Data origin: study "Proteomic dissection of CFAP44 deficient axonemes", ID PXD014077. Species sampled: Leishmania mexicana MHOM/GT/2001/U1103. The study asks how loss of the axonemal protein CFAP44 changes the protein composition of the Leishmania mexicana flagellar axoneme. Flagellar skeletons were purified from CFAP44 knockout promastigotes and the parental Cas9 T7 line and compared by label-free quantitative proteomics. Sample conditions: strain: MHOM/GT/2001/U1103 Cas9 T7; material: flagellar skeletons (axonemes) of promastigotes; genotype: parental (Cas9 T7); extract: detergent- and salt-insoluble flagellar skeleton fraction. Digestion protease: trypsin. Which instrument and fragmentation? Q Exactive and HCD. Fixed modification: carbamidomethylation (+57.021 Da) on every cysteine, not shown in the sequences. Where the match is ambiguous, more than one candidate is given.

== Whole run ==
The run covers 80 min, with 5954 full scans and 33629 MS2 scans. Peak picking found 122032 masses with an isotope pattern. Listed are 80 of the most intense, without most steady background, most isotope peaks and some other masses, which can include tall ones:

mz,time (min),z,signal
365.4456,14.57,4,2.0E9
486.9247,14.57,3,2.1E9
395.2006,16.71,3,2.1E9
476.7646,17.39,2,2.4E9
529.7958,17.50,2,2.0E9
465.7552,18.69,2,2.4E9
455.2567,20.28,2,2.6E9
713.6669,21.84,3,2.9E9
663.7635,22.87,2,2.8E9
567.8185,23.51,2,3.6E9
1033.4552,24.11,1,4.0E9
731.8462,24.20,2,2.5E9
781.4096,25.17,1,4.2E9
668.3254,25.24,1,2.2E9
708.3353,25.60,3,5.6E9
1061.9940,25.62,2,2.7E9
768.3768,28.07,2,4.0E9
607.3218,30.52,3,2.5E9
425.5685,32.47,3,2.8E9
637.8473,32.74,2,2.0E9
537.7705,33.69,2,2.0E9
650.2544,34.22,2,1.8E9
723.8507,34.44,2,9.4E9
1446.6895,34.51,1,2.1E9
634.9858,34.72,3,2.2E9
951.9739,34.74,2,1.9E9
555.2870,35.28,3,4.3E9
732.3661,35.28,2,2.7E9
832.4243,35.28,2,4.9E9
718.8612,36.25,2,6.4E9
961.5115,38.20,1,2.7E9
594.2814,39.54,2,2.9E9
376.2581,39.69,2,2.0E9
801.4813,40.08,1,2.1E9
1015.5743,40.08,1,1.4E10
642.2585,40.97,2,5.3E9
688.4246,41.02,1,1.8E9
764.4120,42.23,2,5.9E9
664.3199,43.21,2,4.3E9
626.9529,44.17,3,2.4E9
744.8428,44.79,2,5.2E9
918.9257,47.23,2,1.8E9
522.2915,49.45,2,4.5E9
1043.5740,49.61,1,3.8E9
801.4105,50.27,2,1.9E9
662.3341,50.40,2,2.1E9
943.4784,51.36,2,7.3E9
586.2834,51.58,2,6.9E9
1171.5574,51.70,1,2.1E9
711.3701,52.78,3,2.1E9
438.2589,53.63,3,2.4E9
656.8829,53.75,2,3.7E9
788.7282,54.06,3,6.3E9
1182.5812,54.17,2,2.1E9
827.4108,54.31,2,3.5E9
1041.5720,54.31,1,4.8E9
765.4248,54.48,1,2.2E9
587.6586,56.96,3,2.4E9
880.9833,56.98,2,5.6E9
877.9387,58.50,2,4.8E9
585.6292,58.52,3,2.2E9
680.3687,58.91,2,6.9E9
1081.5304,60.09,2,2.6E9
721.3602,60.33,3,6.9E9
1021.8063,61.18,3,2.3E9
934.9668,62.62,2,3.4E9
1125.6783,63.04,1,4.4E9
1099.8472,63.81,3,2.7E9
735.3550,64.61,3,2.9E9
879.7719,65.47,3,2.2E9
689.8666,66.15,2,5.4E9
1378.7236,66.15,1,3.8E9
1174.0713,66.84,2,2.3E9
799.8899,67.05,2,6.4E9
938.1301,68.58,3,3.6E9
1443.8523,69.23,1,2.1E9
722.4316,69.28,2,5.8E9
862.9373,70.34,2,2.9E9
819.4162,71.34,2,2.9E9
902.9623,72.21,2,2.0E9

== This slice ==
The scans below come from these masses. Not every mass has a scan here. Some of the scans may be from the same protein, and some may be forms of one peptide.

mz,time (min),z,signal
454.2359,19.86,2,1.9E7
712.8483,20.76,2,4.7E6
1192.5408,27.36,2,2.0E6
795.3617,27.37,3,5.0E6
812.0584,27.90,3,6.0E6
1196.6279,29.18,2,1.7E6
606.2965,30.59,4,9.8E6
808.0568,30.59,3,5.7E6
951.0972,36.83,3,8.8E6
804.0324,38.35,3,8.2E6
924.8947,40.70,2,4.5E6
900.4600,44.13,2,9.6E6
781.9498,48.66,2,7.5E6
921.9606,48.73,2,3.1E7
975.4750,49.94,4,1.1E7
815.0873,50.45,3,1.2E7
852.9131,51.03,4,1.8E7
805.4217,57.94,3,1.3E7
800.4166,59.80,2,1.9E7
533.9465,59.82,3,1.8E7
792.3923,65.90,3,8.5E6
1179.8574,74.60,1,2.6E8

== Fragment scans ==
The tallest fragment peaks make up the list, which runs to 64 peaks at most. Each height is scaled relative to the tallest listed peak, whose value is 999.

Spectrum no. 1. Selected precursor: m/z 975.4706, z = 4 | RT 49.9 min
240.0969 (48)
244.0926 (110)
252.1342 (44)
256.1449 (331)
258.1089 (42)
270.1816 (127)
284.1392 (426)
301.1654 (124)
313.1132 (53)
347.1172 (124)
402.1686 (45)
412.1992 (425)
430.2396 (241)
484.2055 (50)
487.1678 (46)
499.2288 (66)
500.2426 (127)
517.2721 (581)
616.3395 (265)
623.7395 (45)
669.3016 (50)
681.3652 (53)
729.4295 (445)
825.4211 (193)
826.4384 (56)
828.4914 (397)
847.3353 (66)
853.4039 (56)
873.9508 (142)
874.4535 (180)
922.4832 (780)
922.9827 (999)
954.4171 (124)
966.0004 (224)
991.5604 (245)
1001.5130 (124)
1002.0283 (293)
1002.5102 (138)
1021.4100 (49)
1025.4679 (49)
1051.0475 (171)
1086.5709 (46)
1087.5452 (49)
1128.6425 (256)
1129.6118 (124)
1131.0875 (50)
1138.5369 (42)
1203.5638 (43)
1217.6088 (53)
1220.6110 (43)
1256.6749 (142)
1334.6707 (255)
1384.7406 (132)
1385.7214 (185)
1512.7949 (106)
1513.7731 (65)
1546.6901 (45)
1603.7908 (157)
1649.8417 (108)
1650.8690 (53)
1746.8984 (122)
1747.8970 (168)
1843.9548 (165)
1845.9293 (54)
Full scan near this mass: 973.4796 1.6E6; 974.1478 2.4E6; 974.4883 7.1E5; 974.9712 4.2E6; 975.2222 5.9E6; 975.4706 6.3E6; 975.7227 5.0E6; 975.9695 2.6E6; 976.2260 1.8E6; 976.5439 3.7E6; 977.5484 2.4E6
What each peak is: 430.2396 y4, 517.2721 y5, 616.3395 y6, 729.4295 y7, 828.4914 y8, 991.5604 y9, 1256.6749 y11, 1384.7406 y12, 1512.7949 y13, 1649.8417 y14, 825.4211 y14++, 1746.8984 y15, 873.9508 y15++, 1843.9548 y16, 922.4832 y16++, 966.0004 y17++, 1001.5130 y18++, 1051.0475 y19++, 1086.5709 y20++, 270.1816 b3, 681.3652 b6, 1203.5638 b11, 500.2426 y5-NH3, 256.1449 internal-PW-CO, 284.1392 internal-PW, 412.1992 internal-PWQ, 499.2288 internal-PWQS, 874.4535 y15++ M+1, 922.9827 y16++ M+1, 1747.8970 y15 M+1
Proposed sequence: GVLPWQSSTCSSSSSSSAVASPPHQQQHYVLVSPSAR as its M+2 isotope (strong)

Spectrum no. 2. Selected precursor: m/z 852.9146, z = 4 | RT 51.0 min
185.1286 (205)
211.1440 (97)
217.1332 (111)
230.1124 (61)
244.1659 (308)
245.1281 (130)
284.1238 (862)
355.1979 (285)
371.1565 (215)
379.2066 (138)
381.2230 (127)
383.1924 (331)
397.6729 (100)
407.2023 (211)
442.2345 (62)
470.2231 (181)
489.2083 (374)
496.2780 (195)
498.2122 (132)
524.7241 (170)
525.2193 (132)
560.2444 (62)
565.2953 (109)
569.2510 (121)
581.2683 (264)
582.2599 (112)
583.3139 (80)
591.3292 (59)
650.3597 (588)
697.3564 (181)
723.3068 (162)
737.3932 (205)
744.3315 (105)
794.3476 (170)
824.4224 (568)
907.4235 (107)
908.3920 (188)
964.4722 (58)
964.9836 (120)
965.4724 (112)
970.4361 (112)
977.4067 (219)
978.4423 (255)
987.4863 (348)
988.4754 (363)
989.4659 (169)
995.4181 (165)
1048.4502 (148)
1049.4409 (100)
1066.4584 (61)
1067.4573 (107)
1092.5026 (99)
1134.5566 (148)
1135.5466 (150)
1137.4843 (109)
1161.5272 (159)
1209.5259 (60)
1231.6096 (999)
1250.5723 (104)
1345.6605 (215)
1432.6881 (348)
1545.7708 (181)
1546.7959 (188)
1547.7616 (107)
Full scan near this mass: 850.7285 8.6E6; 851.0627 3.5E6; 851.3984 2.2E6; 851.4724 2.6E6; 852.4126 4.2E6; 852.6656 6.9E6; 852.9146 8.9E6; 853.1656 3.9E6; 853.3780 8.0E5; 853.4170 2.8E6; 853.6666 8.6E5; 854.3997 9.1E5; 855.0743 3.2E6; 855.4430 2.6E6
What each peak is: 244.1659 y2, 381.2230 y3, 650.3597 y6, 737.3932 y7, 824.4224 y8, 987.4863 y9, 1134.5566 y10, 1231.6096 y11, 1345.6605 y12, 1432.6881 y13, 1545.7708 y14, 964.4722 y18++, 185.1286 b2, 591.3292 b6, 907.4235 b9, 1092.5026 b12, 1250.5723 b14, 1161.5272 b13-H2O, 581.2683 b13-H2O++, 217.1332 internal-PF-CO, 230.1124 internal-SAA, 245.1281 internal-PF, 284.1238 internal-PAD, 371.1565 internal-SPAD, 383.1924 internal-PADV, 407.2023 internal-PTAH, 496.2780 internal-PADVL
Proposed sequence: LAPTAHSDNAGGSAAASPADVLSNPFYSSPATHPK as its M+2 isotope (very strong)

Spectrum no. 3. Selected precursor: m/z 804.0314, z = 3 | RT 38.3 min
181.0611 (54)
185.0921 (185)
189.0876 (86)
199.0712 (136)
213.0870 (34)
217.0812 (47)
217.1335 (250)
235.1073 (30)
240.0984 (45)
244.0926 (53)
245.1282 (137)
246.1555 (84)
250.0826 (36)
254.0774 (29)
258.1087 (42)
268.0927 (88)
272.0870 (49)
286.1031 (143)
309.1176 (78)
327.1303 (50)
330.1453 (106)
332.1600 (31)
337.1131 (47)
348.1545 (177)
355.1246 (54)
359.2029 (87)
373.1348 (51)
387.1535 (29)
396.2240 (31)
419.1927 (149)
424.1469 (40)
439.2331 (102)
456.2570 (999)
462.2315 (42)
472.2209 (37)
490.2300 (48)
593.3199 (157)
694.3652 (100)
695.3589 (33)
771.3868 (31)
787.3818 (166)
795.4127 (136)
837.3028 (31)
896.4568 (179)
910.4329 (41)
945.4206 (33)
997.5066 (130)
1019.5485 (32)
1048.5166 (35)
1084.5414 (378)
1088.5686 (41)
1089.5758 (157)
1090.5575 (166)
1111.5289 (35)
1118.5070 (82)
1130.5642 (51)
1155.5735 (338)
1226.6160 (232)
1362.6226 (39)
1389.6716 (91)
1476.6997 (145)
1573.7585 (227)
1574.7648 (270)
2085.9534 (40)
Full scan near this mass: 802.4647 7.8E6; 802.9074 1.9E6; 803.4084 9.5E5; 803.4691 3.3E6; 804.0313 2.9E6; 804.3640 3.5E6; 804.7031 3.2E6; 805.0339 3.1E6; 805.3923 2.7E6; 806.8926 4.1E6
What each peak is: 359.2029 y3, 456.2570 y4, 593.3199 y5, 694.3652 y6, 795.4127 y7, 896.4568 y8, 997.5066 y9, 1084.5414 y10, 1155.5735 y11, 1226.6160 y12, 1389.6716 y13, 1476.6997 y14, 1573.7585 y15, 787.3818 y15++, 217.0812 b2, 245.1282 y2-NH3, 439.2331 y4-NH3, 199.0712 b2-H2O, 286.1031 b3-H2O, 373.1348 b4-H2O, 189.0876 a2, 185.0921 internal-PS, 213.0870 internal-DP, 235.1073 internal-YA, 330.1453 internal-PSY-H2O, 332.1600 internal-FPS, 348.1545 internal-PSY, 387.1535 internal-SSDP, 419.1927 internal-PSYA, 490.2300 internal-PSYAA, 1574.7648 y15 M+1
Proposed sequence: ESSSSDPFPSYAASTTTTHPPSR (very strong)

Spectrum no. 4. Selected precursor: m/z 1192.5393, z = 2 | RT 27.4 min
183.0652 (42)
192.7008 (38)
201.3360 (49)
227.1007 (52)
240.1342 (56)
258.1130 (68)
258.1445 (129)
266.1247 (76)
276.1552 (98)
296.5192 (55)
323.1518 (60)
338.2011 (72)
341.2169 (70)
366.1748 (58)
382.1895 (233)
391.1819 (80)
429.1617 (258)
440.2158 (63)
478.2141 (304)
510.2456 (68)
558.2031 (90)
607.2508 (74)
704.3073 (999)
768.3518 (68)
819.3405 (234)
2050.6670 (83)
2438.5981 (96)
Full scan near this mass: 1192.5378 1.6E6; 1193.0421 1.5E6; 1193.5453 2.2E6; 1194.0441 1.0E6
What each peak is: 276.1552 y2, 391.1819 y3, 478.2141 y4, 607.2508 y5, 704.3073 y6, 819.3405 y7, 382.1895 b3, 510.2456 b4, 258.1445 y2-H2O, 227.1007 internal-PE, 266.1247 internal-HQ, 429.1617 internal-DPES, 558.2031 internal-PESDE
Proposed sequence: LMHQEQQQAAEGTLDPESDEK (strong)

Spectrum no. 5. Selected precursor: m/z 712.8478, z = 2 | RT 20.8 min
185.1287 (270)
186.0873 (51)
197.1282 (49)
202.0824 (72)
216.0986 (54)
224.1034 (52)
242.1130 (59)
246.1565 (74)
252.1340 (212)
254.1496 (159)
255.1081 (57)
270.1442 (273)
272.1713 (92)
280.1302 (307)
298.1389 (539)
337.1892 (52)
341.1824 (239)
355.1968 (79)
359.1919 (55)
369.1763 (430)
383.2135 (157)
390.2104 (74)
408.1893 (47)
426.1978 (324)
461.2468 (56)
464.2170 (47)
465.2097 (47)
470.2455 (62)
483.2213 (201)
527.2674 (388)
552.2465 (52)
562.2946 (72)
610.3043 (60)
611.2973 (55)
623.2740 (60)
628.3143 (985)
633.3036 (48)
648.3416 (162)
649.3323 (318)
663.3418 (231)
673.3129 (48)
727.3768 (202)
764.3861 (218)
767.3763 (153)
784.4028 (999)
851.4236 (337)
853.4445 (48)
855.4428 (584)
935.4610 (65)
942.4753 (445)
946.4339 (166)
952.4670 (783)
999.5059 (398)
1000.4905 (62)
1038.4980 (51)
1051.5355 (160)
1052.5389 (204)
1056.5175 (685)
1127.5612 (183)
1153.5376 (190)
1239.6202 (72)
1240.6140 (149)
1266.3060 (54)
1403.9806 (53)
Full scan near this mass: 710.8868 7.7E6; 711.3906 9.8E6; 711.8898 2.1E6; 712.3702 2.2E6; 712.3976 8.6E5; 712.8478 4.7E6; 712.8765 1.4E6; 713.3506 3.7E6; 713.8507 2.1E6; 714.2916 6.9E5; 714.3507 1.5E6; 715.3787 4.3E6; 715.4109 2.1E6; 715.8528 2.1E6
What each peak is: 246.1565 y2, 383.2135 y3, 470.2455 y4, 527.2674 y5, 628.3143 y6, 727.3768 y7, 784.4028 y8, 855.4428 y9, 942.4753 y10, 999.5059 y11, 1056.5175 y12, 1127.5612 y13, 298.1389 b3, 369.1763 b4, 426.1978 b5, 483.2213 b6, 610.3043 y6-H2O, 767.3763 y8-NH3, 1038.4980 y12-H2O, 280.1302 b3-H2O, 408.1893 b5-H2O, 465.2097 b6-H2O, 552.2465 b7-H2O, 623.2740 b8-H2O, 270.1442 a3, 341.1824 a4, 186.0873 internal-AGG, 202.0824 internal-GGS, 216.0986 internal-GSA
Proposed sequence: [Gln->pyro-Glu]-QSVAGGSAGVTGSHAR (very strong)

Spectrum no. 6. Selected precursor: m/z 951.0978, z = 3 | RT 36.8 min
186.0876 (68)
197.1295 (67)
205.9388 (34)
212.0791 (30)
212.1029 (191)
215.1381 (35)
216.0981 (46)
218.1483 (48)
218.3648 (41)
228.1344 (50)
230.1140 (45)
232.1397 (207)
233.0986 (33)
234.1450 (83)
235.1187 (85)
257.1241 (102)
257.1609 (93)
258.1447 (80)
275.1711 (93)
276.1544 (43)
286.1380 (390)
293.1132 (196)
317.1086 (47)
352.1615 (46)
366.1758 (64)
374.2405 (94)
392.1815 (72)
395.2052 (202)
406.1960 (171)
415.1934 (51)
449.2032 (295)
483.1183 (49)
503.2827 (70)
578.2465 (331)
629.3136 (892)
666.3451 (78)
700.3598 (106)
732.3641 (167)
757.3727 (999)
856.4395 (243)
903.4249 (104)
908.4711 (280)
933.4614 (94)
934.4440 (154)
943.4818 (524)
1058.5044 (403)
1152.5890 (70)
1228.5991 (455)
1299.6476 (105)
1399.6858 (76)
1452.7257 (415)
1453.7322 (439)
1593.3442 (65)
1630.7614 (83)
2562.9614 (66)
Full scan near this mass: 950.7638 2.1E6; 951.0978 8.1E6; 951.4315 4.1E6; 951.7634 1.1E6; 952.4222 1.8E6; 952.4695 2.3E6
What each peak is: 232.1397 y2, 395.2052 y3, 629.3136 y5, 700.3598 y6, 757.3727 y7, 856.4395 y8, 943.4818 y9, 1058.5044 y10, 1228.5991 y12, 1299.6476 y13, 230.1140 b3, 415.1934 b5, 212.1029 b3-H2O, 186.0876 internal-GQ, 216.0981 internal-NT, 228.1344 internal-LN, 235.1187 internal-PH, 257.1241 internal-AGQ, 286.1380 internal-GLD, 317.1086 internal-SGGD
Proposed sequence: GTAGQLNTCSGSSGGDTAGLDSVGAPHYGR as its M+1 isotope (strong)

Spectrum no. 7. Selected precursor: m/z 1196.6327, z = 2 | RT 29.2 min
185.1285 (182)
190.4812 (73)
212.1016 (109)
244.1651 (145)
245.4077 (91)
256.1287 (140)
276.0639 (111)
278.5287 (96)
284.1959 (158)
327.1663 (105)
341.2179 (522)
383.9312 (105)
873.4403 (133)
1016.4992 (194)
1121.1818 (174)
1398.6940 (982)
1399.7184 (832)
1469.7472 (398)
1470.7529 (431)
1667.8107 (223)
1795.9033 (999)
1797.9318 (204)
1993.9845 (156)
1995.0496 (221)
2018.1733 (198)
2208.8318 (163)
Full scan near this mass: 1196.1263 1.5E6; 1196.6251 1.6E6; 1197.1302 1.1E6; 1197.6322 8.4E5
What each peak is: 873.4403 y10, 1398.6940 y16, 1469.7472 y17, 1795.9033 y21, 1993.9845 y23, 185.1285 b2, 284.1959 b3, 212.1016 internal-NP, 256.1287 internal-PSA, 327.1663 internal-PSAA, 1470.7529 y17 M+1
Proposed sequence: LAVNPTPSAAAPAATQGGGAGSGRPSK as its M+1 isotope (strong)

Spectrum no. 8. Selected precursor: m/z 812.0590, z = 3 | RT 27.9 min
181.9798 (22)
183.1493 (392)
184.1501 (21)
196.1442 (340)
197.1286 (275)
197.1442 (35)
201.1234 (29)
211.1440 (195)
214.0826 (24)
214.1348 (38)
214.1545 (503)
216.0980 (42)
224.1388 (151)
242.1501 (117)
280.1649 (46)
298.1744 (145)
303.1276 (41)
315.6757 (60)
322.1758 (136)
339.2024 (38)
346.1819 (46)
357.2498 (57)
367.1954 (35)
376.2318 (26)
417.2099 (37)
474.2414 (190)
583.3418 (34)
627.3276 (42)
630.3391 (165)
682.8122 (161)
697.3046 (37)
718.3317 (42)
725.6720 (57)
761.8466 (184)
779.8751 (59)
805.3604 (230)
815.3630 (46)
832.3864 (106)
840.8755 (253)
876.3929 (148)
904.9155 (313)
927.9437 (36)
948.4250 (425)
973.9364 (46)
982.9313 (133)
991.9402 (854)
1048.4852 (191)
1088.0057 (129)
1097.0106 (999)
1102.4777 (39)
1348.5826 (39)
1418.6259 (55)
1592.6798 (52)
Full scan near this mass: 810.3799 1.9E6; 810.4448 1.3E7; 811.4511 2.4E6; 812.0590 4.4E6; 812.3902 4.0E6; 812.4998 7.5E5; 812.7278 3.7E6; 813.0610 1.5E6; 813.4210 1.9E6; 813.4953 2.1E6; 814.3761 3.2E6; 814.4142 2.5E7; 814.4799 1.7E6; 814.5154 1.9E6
What each peak is: 346.1819 y4, 474.2414 y6, 630.3391 y7, 315.6757 y7++, 682.8122 y15++, 718.3317 y16++, 761.8466 y17++, 805.3604 y18++, 840.8755 y19++, 876.3929 y20++, 904.9155 y21++, 948.4250 y22++, 991.9402 y23++, 1048.4852 y24++, 1097.0106 y25++, 242.1501 b2, 339.2024 b3, 815.3630 y9-NH3, 1102.4777 y12-NH3, 1418.6259 y16-NH3, 1592.6798 y18-NH3, 982.9313 y23-H2O++, 1088.0057 y25-H2O++, 224.1388 b2-H2O, 322.1758 b3-NH3, 214.1545 a2, 183.1493 internal-LP-CO, 201.1234 internal-LS, 211.1440 internal-LP, 216.0980 internal-SGA, 280.1649 internal-PLS-H2O, 298.1744 internal-PLS, 303.1276 internal-SSGA
Proposed sequence: QLPLSSGAASSAGSTGTESDRGAGGGR (very strong)

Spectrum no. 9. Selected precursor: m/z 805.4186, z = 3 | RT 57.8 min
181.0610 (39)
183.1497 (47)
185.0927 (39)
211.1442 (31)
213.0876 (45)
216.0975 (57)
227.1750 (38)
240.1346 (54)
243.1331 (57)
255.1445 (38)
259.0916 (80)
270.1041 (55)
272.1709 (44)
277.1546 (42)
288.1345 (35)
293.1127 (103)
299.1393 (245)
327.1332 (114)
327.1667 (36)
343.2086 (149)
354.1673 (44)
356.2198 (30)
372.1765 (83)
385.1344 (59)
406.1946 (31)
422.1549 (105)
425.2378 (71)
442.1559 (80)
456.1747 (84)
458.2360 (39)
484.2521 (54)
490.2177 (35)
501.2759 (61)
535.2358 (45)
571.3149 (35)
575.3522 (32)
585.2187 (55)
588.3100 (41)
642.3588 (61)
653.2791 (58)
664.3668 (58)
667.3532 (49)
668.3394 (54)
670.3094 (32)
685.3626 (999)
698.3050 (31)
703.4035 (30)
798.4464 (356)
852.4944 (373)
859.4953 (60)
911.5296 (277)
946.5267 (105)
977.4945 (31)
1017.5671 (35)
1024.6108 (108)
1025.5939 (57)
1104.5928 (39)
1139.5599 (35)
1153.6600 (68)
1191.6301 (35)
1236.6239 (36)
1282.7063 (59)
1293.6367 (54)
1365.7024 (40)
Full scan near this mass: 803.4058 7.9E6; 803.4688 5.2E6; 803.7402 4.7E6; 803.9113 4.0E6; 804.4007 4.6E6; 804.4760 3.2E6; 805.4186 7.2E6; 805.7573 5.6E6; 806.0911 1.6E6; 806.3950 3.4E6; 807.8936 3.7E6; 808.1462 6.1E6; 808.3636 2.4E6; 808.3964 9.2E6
What each peak is: 575.3522 y5, 703.4035 y6, 859.4953 y8, 946.5267 y9, 1017.5671 y10, 1104.5928 y11, 1191.6301 y12, 1365.7024 y14, 216.0975 b2, 343.2086 y6-H2O++, 1293.6367 b14-NH3
Proposed sequence: SQPAAPIVDVASSSSASGVQSSLLR (strong)
Probable co-eluting peptide: YYEELLLPSPSAAR, 2+, precursor 804.92. Ions: 327.1332 b2, 456.1747 b3, 501.2759 y5, 585.2187 b4, 588.3100 y6, 685.3626 y7, 698.3050 b5, 798.4464 y8, 911.5296 y9, 1024.6108 y10, 1153.6600 y11

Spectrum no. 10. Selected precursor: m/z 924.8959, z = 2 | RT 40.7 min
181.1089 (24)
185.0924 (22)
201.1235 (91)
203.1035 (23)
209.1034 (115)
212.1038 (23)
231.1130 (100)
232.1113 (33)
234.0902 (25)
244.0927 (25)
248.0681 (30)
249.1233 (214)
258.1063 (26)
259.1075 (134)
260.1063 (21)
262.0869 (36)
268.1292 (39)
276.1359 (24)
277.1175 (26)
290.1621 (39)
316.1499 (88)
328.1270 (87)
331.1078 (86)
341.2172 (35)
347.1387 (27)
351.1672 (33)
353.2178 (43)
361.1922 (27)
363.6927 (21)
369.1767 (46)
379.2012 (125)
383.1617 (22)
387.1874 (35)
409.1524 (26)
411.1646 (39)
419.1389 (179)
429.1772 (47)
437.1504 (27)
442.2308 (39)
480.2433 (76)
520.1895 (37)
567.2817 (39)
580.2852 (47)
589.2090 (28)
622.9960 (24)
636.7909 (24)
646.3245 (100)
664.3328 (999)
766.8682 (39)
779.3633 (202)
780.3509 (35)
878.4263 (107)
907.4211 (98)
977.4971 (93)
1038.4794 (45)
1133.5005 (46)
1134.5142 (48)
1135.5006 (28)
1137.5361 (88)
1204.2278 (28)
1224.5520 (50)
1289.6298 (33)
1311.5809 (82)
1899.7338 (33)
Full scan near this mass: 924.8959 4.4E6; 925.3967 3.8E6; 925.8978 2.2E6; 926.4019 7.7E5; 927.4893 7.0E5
What each peak is: 379.2012 y3, 480.2433 y4, 567.2817 y5, 664.3328 y6, 779.3633 y7, 878.4263 y8, 977.4971 y9, 1137.5361 y10, 1224.5520 y11, 1311.5809 y12, 277.1175 b2, 437.1504 b3, 361.1922 y3-H2O, 646.3245 y6-H2O, 259.1075 b2-H2O, 419.1389 b3-H2O, 520.1895 b4-H2O, 249.1233 a2, 409.1524 a3, 185.0924 internal-PS, 203.1035 internal-TT, 232.1113 internal-CV-CO, 234.0902 internal-CT-CO, 248.0681 internal-SC, 260.1063 internal-CV, 262.0869 internal-CT, 347.1387 internal-SCV, 387.1874 internal-PSTT
Proposed sequence: EFCTSSCVVDPSTTMK (very strong)

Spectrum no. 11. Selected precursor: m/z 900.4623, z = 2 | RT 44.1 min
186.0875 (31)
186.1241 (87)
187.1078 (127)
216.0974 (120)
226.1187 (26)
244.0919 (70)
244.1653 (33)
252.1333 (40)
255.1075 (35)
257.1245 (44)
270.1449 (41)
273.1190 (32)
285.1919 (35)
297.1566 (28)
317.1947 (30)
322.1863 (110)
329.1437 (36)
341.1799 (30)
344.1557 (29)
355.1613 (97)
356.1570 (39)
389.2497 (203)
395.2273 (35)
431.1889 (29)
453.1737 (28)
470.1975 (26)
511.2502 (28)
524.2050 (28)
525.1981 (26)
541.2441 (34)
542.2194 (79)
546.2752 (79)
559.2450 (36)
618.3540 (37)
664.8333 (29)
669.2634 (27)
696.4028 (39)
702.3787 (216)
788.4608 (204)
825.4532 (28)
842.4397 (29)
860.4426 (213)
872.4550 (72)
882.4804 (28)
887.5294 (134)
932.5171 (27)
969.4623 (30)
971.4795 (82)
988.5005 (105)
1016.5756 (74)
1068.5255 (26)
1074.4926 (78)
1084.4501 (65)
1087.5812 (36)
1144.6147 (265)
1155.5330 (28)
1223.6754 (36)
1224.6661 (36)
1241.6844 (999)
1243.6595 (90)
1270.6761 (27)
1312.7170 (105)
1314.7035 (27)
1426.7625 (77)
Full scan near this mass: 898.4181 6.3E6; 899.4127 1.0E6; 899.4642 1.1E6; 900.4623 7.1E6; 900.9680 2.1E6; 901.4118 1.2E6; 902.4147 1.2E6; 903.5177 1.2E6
What each peak is: 317.1947 y3, 618.3540 y6, 788.4608 y8, 887.5294 y9, 1016.5756 y10, 1241.6844 y13, 1312.7170 y14, 1426.7625 y15, 216.0974 b2, 273.1190 b3, 559.2450 b6, 1223.6754 y13-H2O, 1224.6661 y13-NH3, 255.1075 b3-H2O, 356.1570 b4-H2O, 470.1975 b5-H2O, 542.2194 b6-NH3, 186.0875 internal-NA, 226.1187 internal-APG, 297.1566 internal-APGA, 344.1557 internal-GTNA, 355.1613 internal-PGAE, 511.2502 internal-PGAEVG
Proposed sequence: NTGTNAPGAEVGITSIAAR (very strong)

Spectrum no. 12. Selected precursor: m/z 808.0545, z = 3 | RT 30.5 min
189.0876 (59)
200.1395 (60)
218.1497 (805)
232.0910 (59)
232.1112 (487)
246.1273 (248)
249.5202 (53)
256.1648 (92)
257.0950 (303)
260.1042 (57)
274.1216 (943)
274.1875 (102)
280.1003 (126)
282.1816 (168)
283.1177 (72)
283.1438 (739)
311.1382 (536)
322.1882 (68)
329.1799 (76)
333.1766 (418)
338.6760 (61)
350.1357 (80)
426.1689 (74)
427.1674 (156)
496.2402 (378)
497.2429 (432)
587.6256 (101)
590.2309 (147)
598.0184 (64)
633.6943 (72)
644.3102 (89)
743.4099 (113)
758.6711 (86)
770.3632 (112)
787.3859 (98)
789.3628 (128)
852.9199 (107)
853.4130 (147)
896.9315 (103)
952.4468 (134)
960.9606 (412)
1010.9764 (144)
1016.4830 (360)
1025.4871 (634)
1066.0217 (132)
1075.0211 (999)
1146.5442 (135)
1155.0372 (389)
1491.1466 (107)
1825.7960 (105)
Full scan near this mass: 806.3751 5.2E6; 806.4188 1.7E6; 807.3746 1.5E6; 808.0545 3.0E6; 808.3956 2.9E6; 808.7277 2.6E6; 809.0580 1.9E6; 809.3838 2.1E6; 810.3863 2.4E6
What each peak is: 218.1497 y2, 852.9199 y15++, 960.9606 y17++, 1025.4871 y18++, 1075.0211 y19++, 1155.0372 y20++, 770.3632 y20+++, 274.1216 b2, 200.1395 y2-H2O, 329.1799 y3-NH3, 952.4468 y17-NH3++, 1016.4830 y18-H2O++, 1066.0217 y19-H2O++, 246.1273 a2, 232.1112 internal-CV-CO, 260.1042 internal-CV
Proposed sequence: LCVESEATTRSEAERDELQAK (strong)

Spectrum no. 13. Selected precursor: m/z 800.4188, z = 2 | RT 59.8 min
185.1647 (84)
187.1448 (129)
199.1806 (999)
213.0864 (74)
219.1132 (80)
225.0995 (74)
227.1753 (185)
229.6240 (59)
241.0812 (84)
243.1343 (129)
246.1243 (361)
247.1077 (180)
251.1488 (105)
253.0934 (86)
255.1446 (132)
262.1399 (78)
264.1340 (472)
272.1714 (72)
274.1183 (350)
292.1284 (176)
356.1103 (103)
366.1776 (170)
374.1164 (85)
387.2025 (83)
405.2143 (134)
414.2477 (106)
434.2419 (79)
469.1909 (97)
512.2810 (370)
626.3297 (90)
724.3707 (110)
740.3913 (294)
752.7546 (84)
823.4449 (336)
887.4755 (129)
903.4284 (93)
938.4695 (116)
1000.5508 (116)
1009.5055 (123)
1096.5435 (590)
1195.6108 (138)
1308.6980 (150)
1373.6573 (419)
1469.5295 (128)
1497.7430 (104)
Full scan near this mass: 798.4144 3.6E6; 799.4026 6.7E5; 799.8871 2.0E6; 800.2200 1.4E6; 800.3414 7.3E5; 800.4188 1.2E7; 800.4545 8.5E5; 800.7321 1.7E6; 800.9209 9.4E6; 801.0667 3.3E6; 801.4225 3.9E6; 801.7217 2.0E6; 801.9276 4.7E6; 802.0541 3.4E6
What each peak is: 272.1714 y2, 414.2477 y4, 724.3707 y6, 823.4449 y7, 938.4695 y8, 1009.5055 y9, 1096.5435 y10, 1195.6108 y11, 1308.6980 y12, 292.1284 b2, 405.2143 b3, 255.1446 y2-NH3, 274.1183 b2-H2O, 387.2025 b3-H2O, 264.1340 a2
Proposed sequence: QYIVSADVFYAAPR (strong)

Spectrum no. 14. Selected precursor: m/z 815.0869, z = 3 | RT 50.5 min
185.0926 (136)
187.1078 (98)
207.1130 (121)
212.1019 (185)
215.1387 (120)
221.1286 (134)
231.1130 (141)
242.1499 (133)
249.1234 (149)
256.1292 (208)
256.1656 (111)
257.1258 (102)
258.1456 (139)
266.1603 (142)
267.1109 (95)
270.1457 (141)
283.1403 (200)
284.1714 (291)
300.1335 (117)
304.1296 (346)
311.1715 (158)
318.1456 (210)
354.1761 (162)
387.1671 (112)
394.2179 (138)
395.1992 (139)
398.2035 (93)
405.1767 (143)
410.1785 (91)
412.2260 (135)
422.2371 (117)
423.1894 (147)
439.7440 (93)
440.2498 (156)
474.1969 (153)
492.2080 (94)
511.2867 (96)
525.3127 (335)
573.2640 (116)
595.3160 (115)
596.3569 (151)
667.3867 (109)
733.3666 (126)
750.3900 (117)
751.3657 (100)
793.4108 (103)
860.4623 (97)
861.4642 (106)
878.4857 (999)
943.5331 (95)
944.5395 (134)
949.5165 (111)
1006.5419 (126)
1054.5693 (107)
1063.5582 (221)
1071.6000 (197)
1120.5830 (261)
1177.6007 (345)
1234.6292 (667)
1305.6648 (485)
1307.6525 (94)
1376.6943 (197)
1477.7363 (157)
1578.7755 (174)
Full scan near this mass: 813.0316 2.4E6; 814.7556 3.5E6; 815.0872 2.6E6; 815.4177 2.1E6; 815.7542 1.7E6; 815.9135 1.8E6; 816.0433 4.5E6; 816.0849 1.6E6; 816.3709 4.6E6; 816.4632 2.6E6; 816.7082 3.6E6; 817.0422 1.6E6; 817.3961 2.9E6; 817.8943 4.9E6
What each peak is: 284.1714 y2, 412.2260 y3, 525.3127 y4, 596.3569 y5, 667.3867 y6, 878.4857 y8, 439.7440 y8++, 949.5165 y9, 1006.5419 y10, 1063.5582 y11, 1120.5830 y12, 1177.6007 y13, 1234.6292 y14, 1305.6648 y15, 1376.6943 y16, 1477.7363 y17, 1578.7755 y18, 423.1894 b4, 751.3657 b8, 266.1603 y2-H2O, 394.2179 y3-H2O, 395.1992 y3-NH3, 861.4642 y8-NH3, 304.1296 b3-H2O, 405.1767 b4-H2O, 492.2080 b5-H2O, 187.1078 internal-SV, 212.1019 internal-PN, 215.1387 internal-LT, 221.1286 internal-FT-CO, 231.1130 internal-FT-H2O, 242.1499 internal-LQ, 249.1234 internal-FT, 256.1656 internal-AAL, 257.1258 internal-NAA, 258.1456 internal-SVA, 283.1403 internal-APN, 354.1761 internal-APNA, 595.3160 internal-PNAALQ, 440.2498 y8++ M+1
Proposed sequence: SSFTSVAALTTAAGGGGGAPNAALQHK as its M+1 isotope (very strong)

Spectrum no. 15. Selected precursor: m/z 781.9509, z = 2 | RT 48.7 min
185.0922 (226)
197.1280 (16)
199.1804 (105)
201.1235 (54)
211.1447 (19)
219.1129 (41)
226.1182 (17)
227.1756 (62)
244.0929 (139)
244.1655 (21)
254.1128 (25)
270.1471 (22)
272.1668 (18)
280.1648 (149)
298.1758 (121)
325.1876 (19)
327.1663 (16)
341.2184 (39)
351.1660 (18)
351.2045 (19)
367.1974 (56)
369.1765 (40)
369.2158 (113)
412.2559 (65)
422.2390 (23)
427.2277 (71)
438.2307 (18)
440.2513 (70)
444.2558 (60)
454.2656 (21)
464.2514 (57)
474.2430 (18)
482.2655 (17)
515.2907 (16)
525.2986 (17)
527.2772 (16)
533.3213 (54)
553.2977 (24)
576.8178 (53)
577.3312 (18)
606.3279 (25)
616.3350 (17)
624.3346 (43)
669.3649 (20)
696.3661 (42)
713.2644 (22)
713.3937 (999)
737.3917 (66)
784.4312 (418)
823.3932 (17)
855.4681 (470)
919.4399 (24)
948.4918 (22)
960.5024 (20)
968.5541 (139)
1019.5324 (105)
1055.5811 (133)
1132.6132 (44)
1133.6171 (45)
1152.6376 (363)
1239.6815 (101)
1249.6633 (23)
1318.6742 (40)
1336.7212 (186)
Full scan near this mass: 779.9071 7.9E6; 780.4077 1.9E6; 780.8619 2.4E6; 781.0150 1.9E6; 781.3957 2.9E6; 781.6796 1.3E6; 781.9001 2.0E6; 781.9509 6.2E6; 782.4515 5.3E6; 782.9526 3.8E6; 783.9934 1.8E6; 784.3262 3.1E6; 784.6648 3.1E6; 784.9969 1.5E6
What each peak is: 444.2558 y4, 515.2907 y5, 616.3350 y6, 713.3937 y7, 784.4312 y8, 855.4681 y9, 968.5541 y10, 1055.5811 y11, 1152.6376 y12, 576.8178 y12++, 1336.7212 y14, 227.1756 b2, 427.2277 y4-NH3, 696.3661 y7-NH3, 577.3312 b6-H2O, 199.1804 a2, 185.0922 internal-PS, 201.1235 internal-SL, 211.1447 internal-LP, 270.1471 internal-APT, 280.1648 internal-LPS-H2O, 298.1758 internal-LPS, 367.1974 internal-PTAP, 369.1765 internal-PSPS, 369.2158 internal-PSLA, 440.2513 internal-PSLAA, 553.2977 internal-PSPSLA
Proposed sequence: LLPSPSLAAPTAPATR (very strong)

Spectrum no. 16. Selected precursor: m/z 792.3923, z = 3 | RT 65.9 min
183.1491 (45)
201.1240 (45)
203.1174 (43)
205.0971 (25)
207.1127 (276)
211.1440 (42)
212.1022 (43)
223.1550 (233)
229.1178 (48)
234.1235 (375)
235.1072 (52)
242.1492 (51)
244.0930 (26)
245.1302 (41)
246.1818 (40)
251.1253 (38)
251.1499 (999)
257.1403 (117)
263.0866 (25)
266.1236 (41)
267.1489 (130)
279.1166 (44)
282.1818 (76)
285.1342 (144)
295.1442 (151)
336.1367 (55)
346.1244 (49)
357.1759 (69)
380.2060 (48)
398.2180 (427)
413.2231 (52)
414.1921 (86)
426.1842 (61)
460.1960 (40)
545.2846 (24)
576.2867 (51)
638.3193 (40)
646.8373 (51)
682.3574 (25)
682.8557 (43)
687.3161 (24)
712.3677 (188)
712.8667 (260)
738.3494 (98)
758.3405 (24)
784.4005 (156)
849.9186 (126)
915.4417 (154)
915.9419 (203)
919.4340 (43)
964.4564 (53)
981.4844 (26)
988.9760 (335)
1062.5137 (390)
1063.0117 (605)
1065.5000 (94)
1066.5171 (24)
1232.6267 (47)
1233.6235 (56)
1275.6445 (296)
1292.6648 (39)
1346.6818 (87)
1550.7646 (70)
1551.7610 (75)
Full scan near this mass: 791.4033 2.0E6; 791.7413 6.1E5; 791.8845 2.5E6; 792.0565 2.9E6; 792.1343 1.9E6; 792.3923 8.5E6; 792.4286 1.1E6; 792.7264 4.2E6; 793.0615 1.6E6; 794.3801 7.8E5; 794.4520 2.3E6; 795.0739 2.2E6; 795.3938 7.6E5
What each peak is: no ion series assigned
Proposed sequence: unassigned

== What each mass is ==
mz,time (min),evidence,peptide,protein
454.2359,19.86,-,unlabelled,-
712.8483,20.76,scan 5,[Gln->pyro-Glu]-QSVAGGSAGVTGSHAR,Uncharacterized protein (E9AMS7)
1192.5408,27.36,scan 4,LMHQEQQQAAEGTLDPESDEK,Uncharacterized protein (E9AMS7)
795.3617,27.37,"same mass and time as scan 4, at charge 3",LMHQEQQQAAEGTLDPESDEK,Uncharacterized protein (E9AMS7)
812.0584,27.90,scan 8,QLPLSSGAASSAGSTGTESDRGAGGGR,Uncharacterized protein (E9AMS7)
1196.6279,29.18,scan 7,LAVNPTPSAAAPAATQGGGAGSGRPSK as its M+1 isotope,Uncharacterized protein (E9AMS7)
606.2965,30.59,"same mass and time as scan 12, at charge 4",LCVESEATTRSEAERDELQAK,Uncharacterized protein (E9AMS7)
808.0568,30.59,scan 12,LCVESEATTRSEAERDELQAK,Uncharacterized protein (E9AMS7)
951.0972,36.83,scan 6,GTAGQLNTCSGSSGGDTAGLDSVGAPHYGR as its M+1 isotope,Uncharacterized protein (E9AMS7)
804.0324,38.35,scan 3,ESSSSDPFPSYAASTTTTHPPSR,Uncharacterized protein (E9AMS7)
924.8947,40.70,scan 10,EFCTSSCVVDPSTTMK,SUI1 domain-containing protein (E9AVR3)
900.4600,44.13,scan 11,NTGTNAPGAEVGITSIAAR,Uncharacterized protein (E9AMS7)
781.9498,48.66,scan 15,LLPSPSLAAPTAPATR,Uncharacterized protein (E9AMS7)
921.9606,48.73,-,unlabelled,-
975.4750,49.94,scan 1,GVLPWQSSTCSSSSSSSAVASPPHQQQHYVLVSPSAR as its M+2 isotope,Uncharacterized protein (E9AMS7)
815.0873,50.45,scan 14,SSFTSVAALTTAAGGGGGAPNAALQHK as its M+1 isotope,Uncharacterized protein (E9AMS7)
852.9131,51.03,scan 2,LAPTAHSDNAGGSAAASPADVLSNPFYSSPATHPK as its M+2 isotope,Uncharacterized protein (E9AMS7)
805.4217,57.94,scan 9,SQPAAPIVDVASSSSASGVQSSLLR,Uncharacterized protein (E9AMS7)
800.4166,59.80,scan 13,QYIVSADVFYAAPR,SUI1 domain-containing protein (E9AVR3)
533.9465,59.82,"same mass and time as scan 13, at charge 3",QYIVSADVFYAAPR,SUI1 domain-containing protein (E9AVR3)
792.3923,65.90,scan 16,unlabelled,-
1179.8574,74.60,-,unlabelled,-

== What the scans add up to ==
- Scans 1, 2, 3, 4, 5, 6, 7, 8, 9, 11, 12, 14 and 15: 13 peptides of Uncharacterized protein (LMXM_09_0760, E9AMS7). These scans cover residues 2184-2204, 2404-2428, 2542-2560, 2794-2820, 2990-3010, 3123-3152, 3947-3969, 4160-4196, 4541-4602, 4920-4935, 5006-5021 and 5030-5056 of its 5461 residues.
- Scans 10 and 13: 2 peptides of SUI1 domain-containing protein (LMXM_22_0790, E9AVR3). These scans cover residues 406-419 and 607-622 of its 664 residues.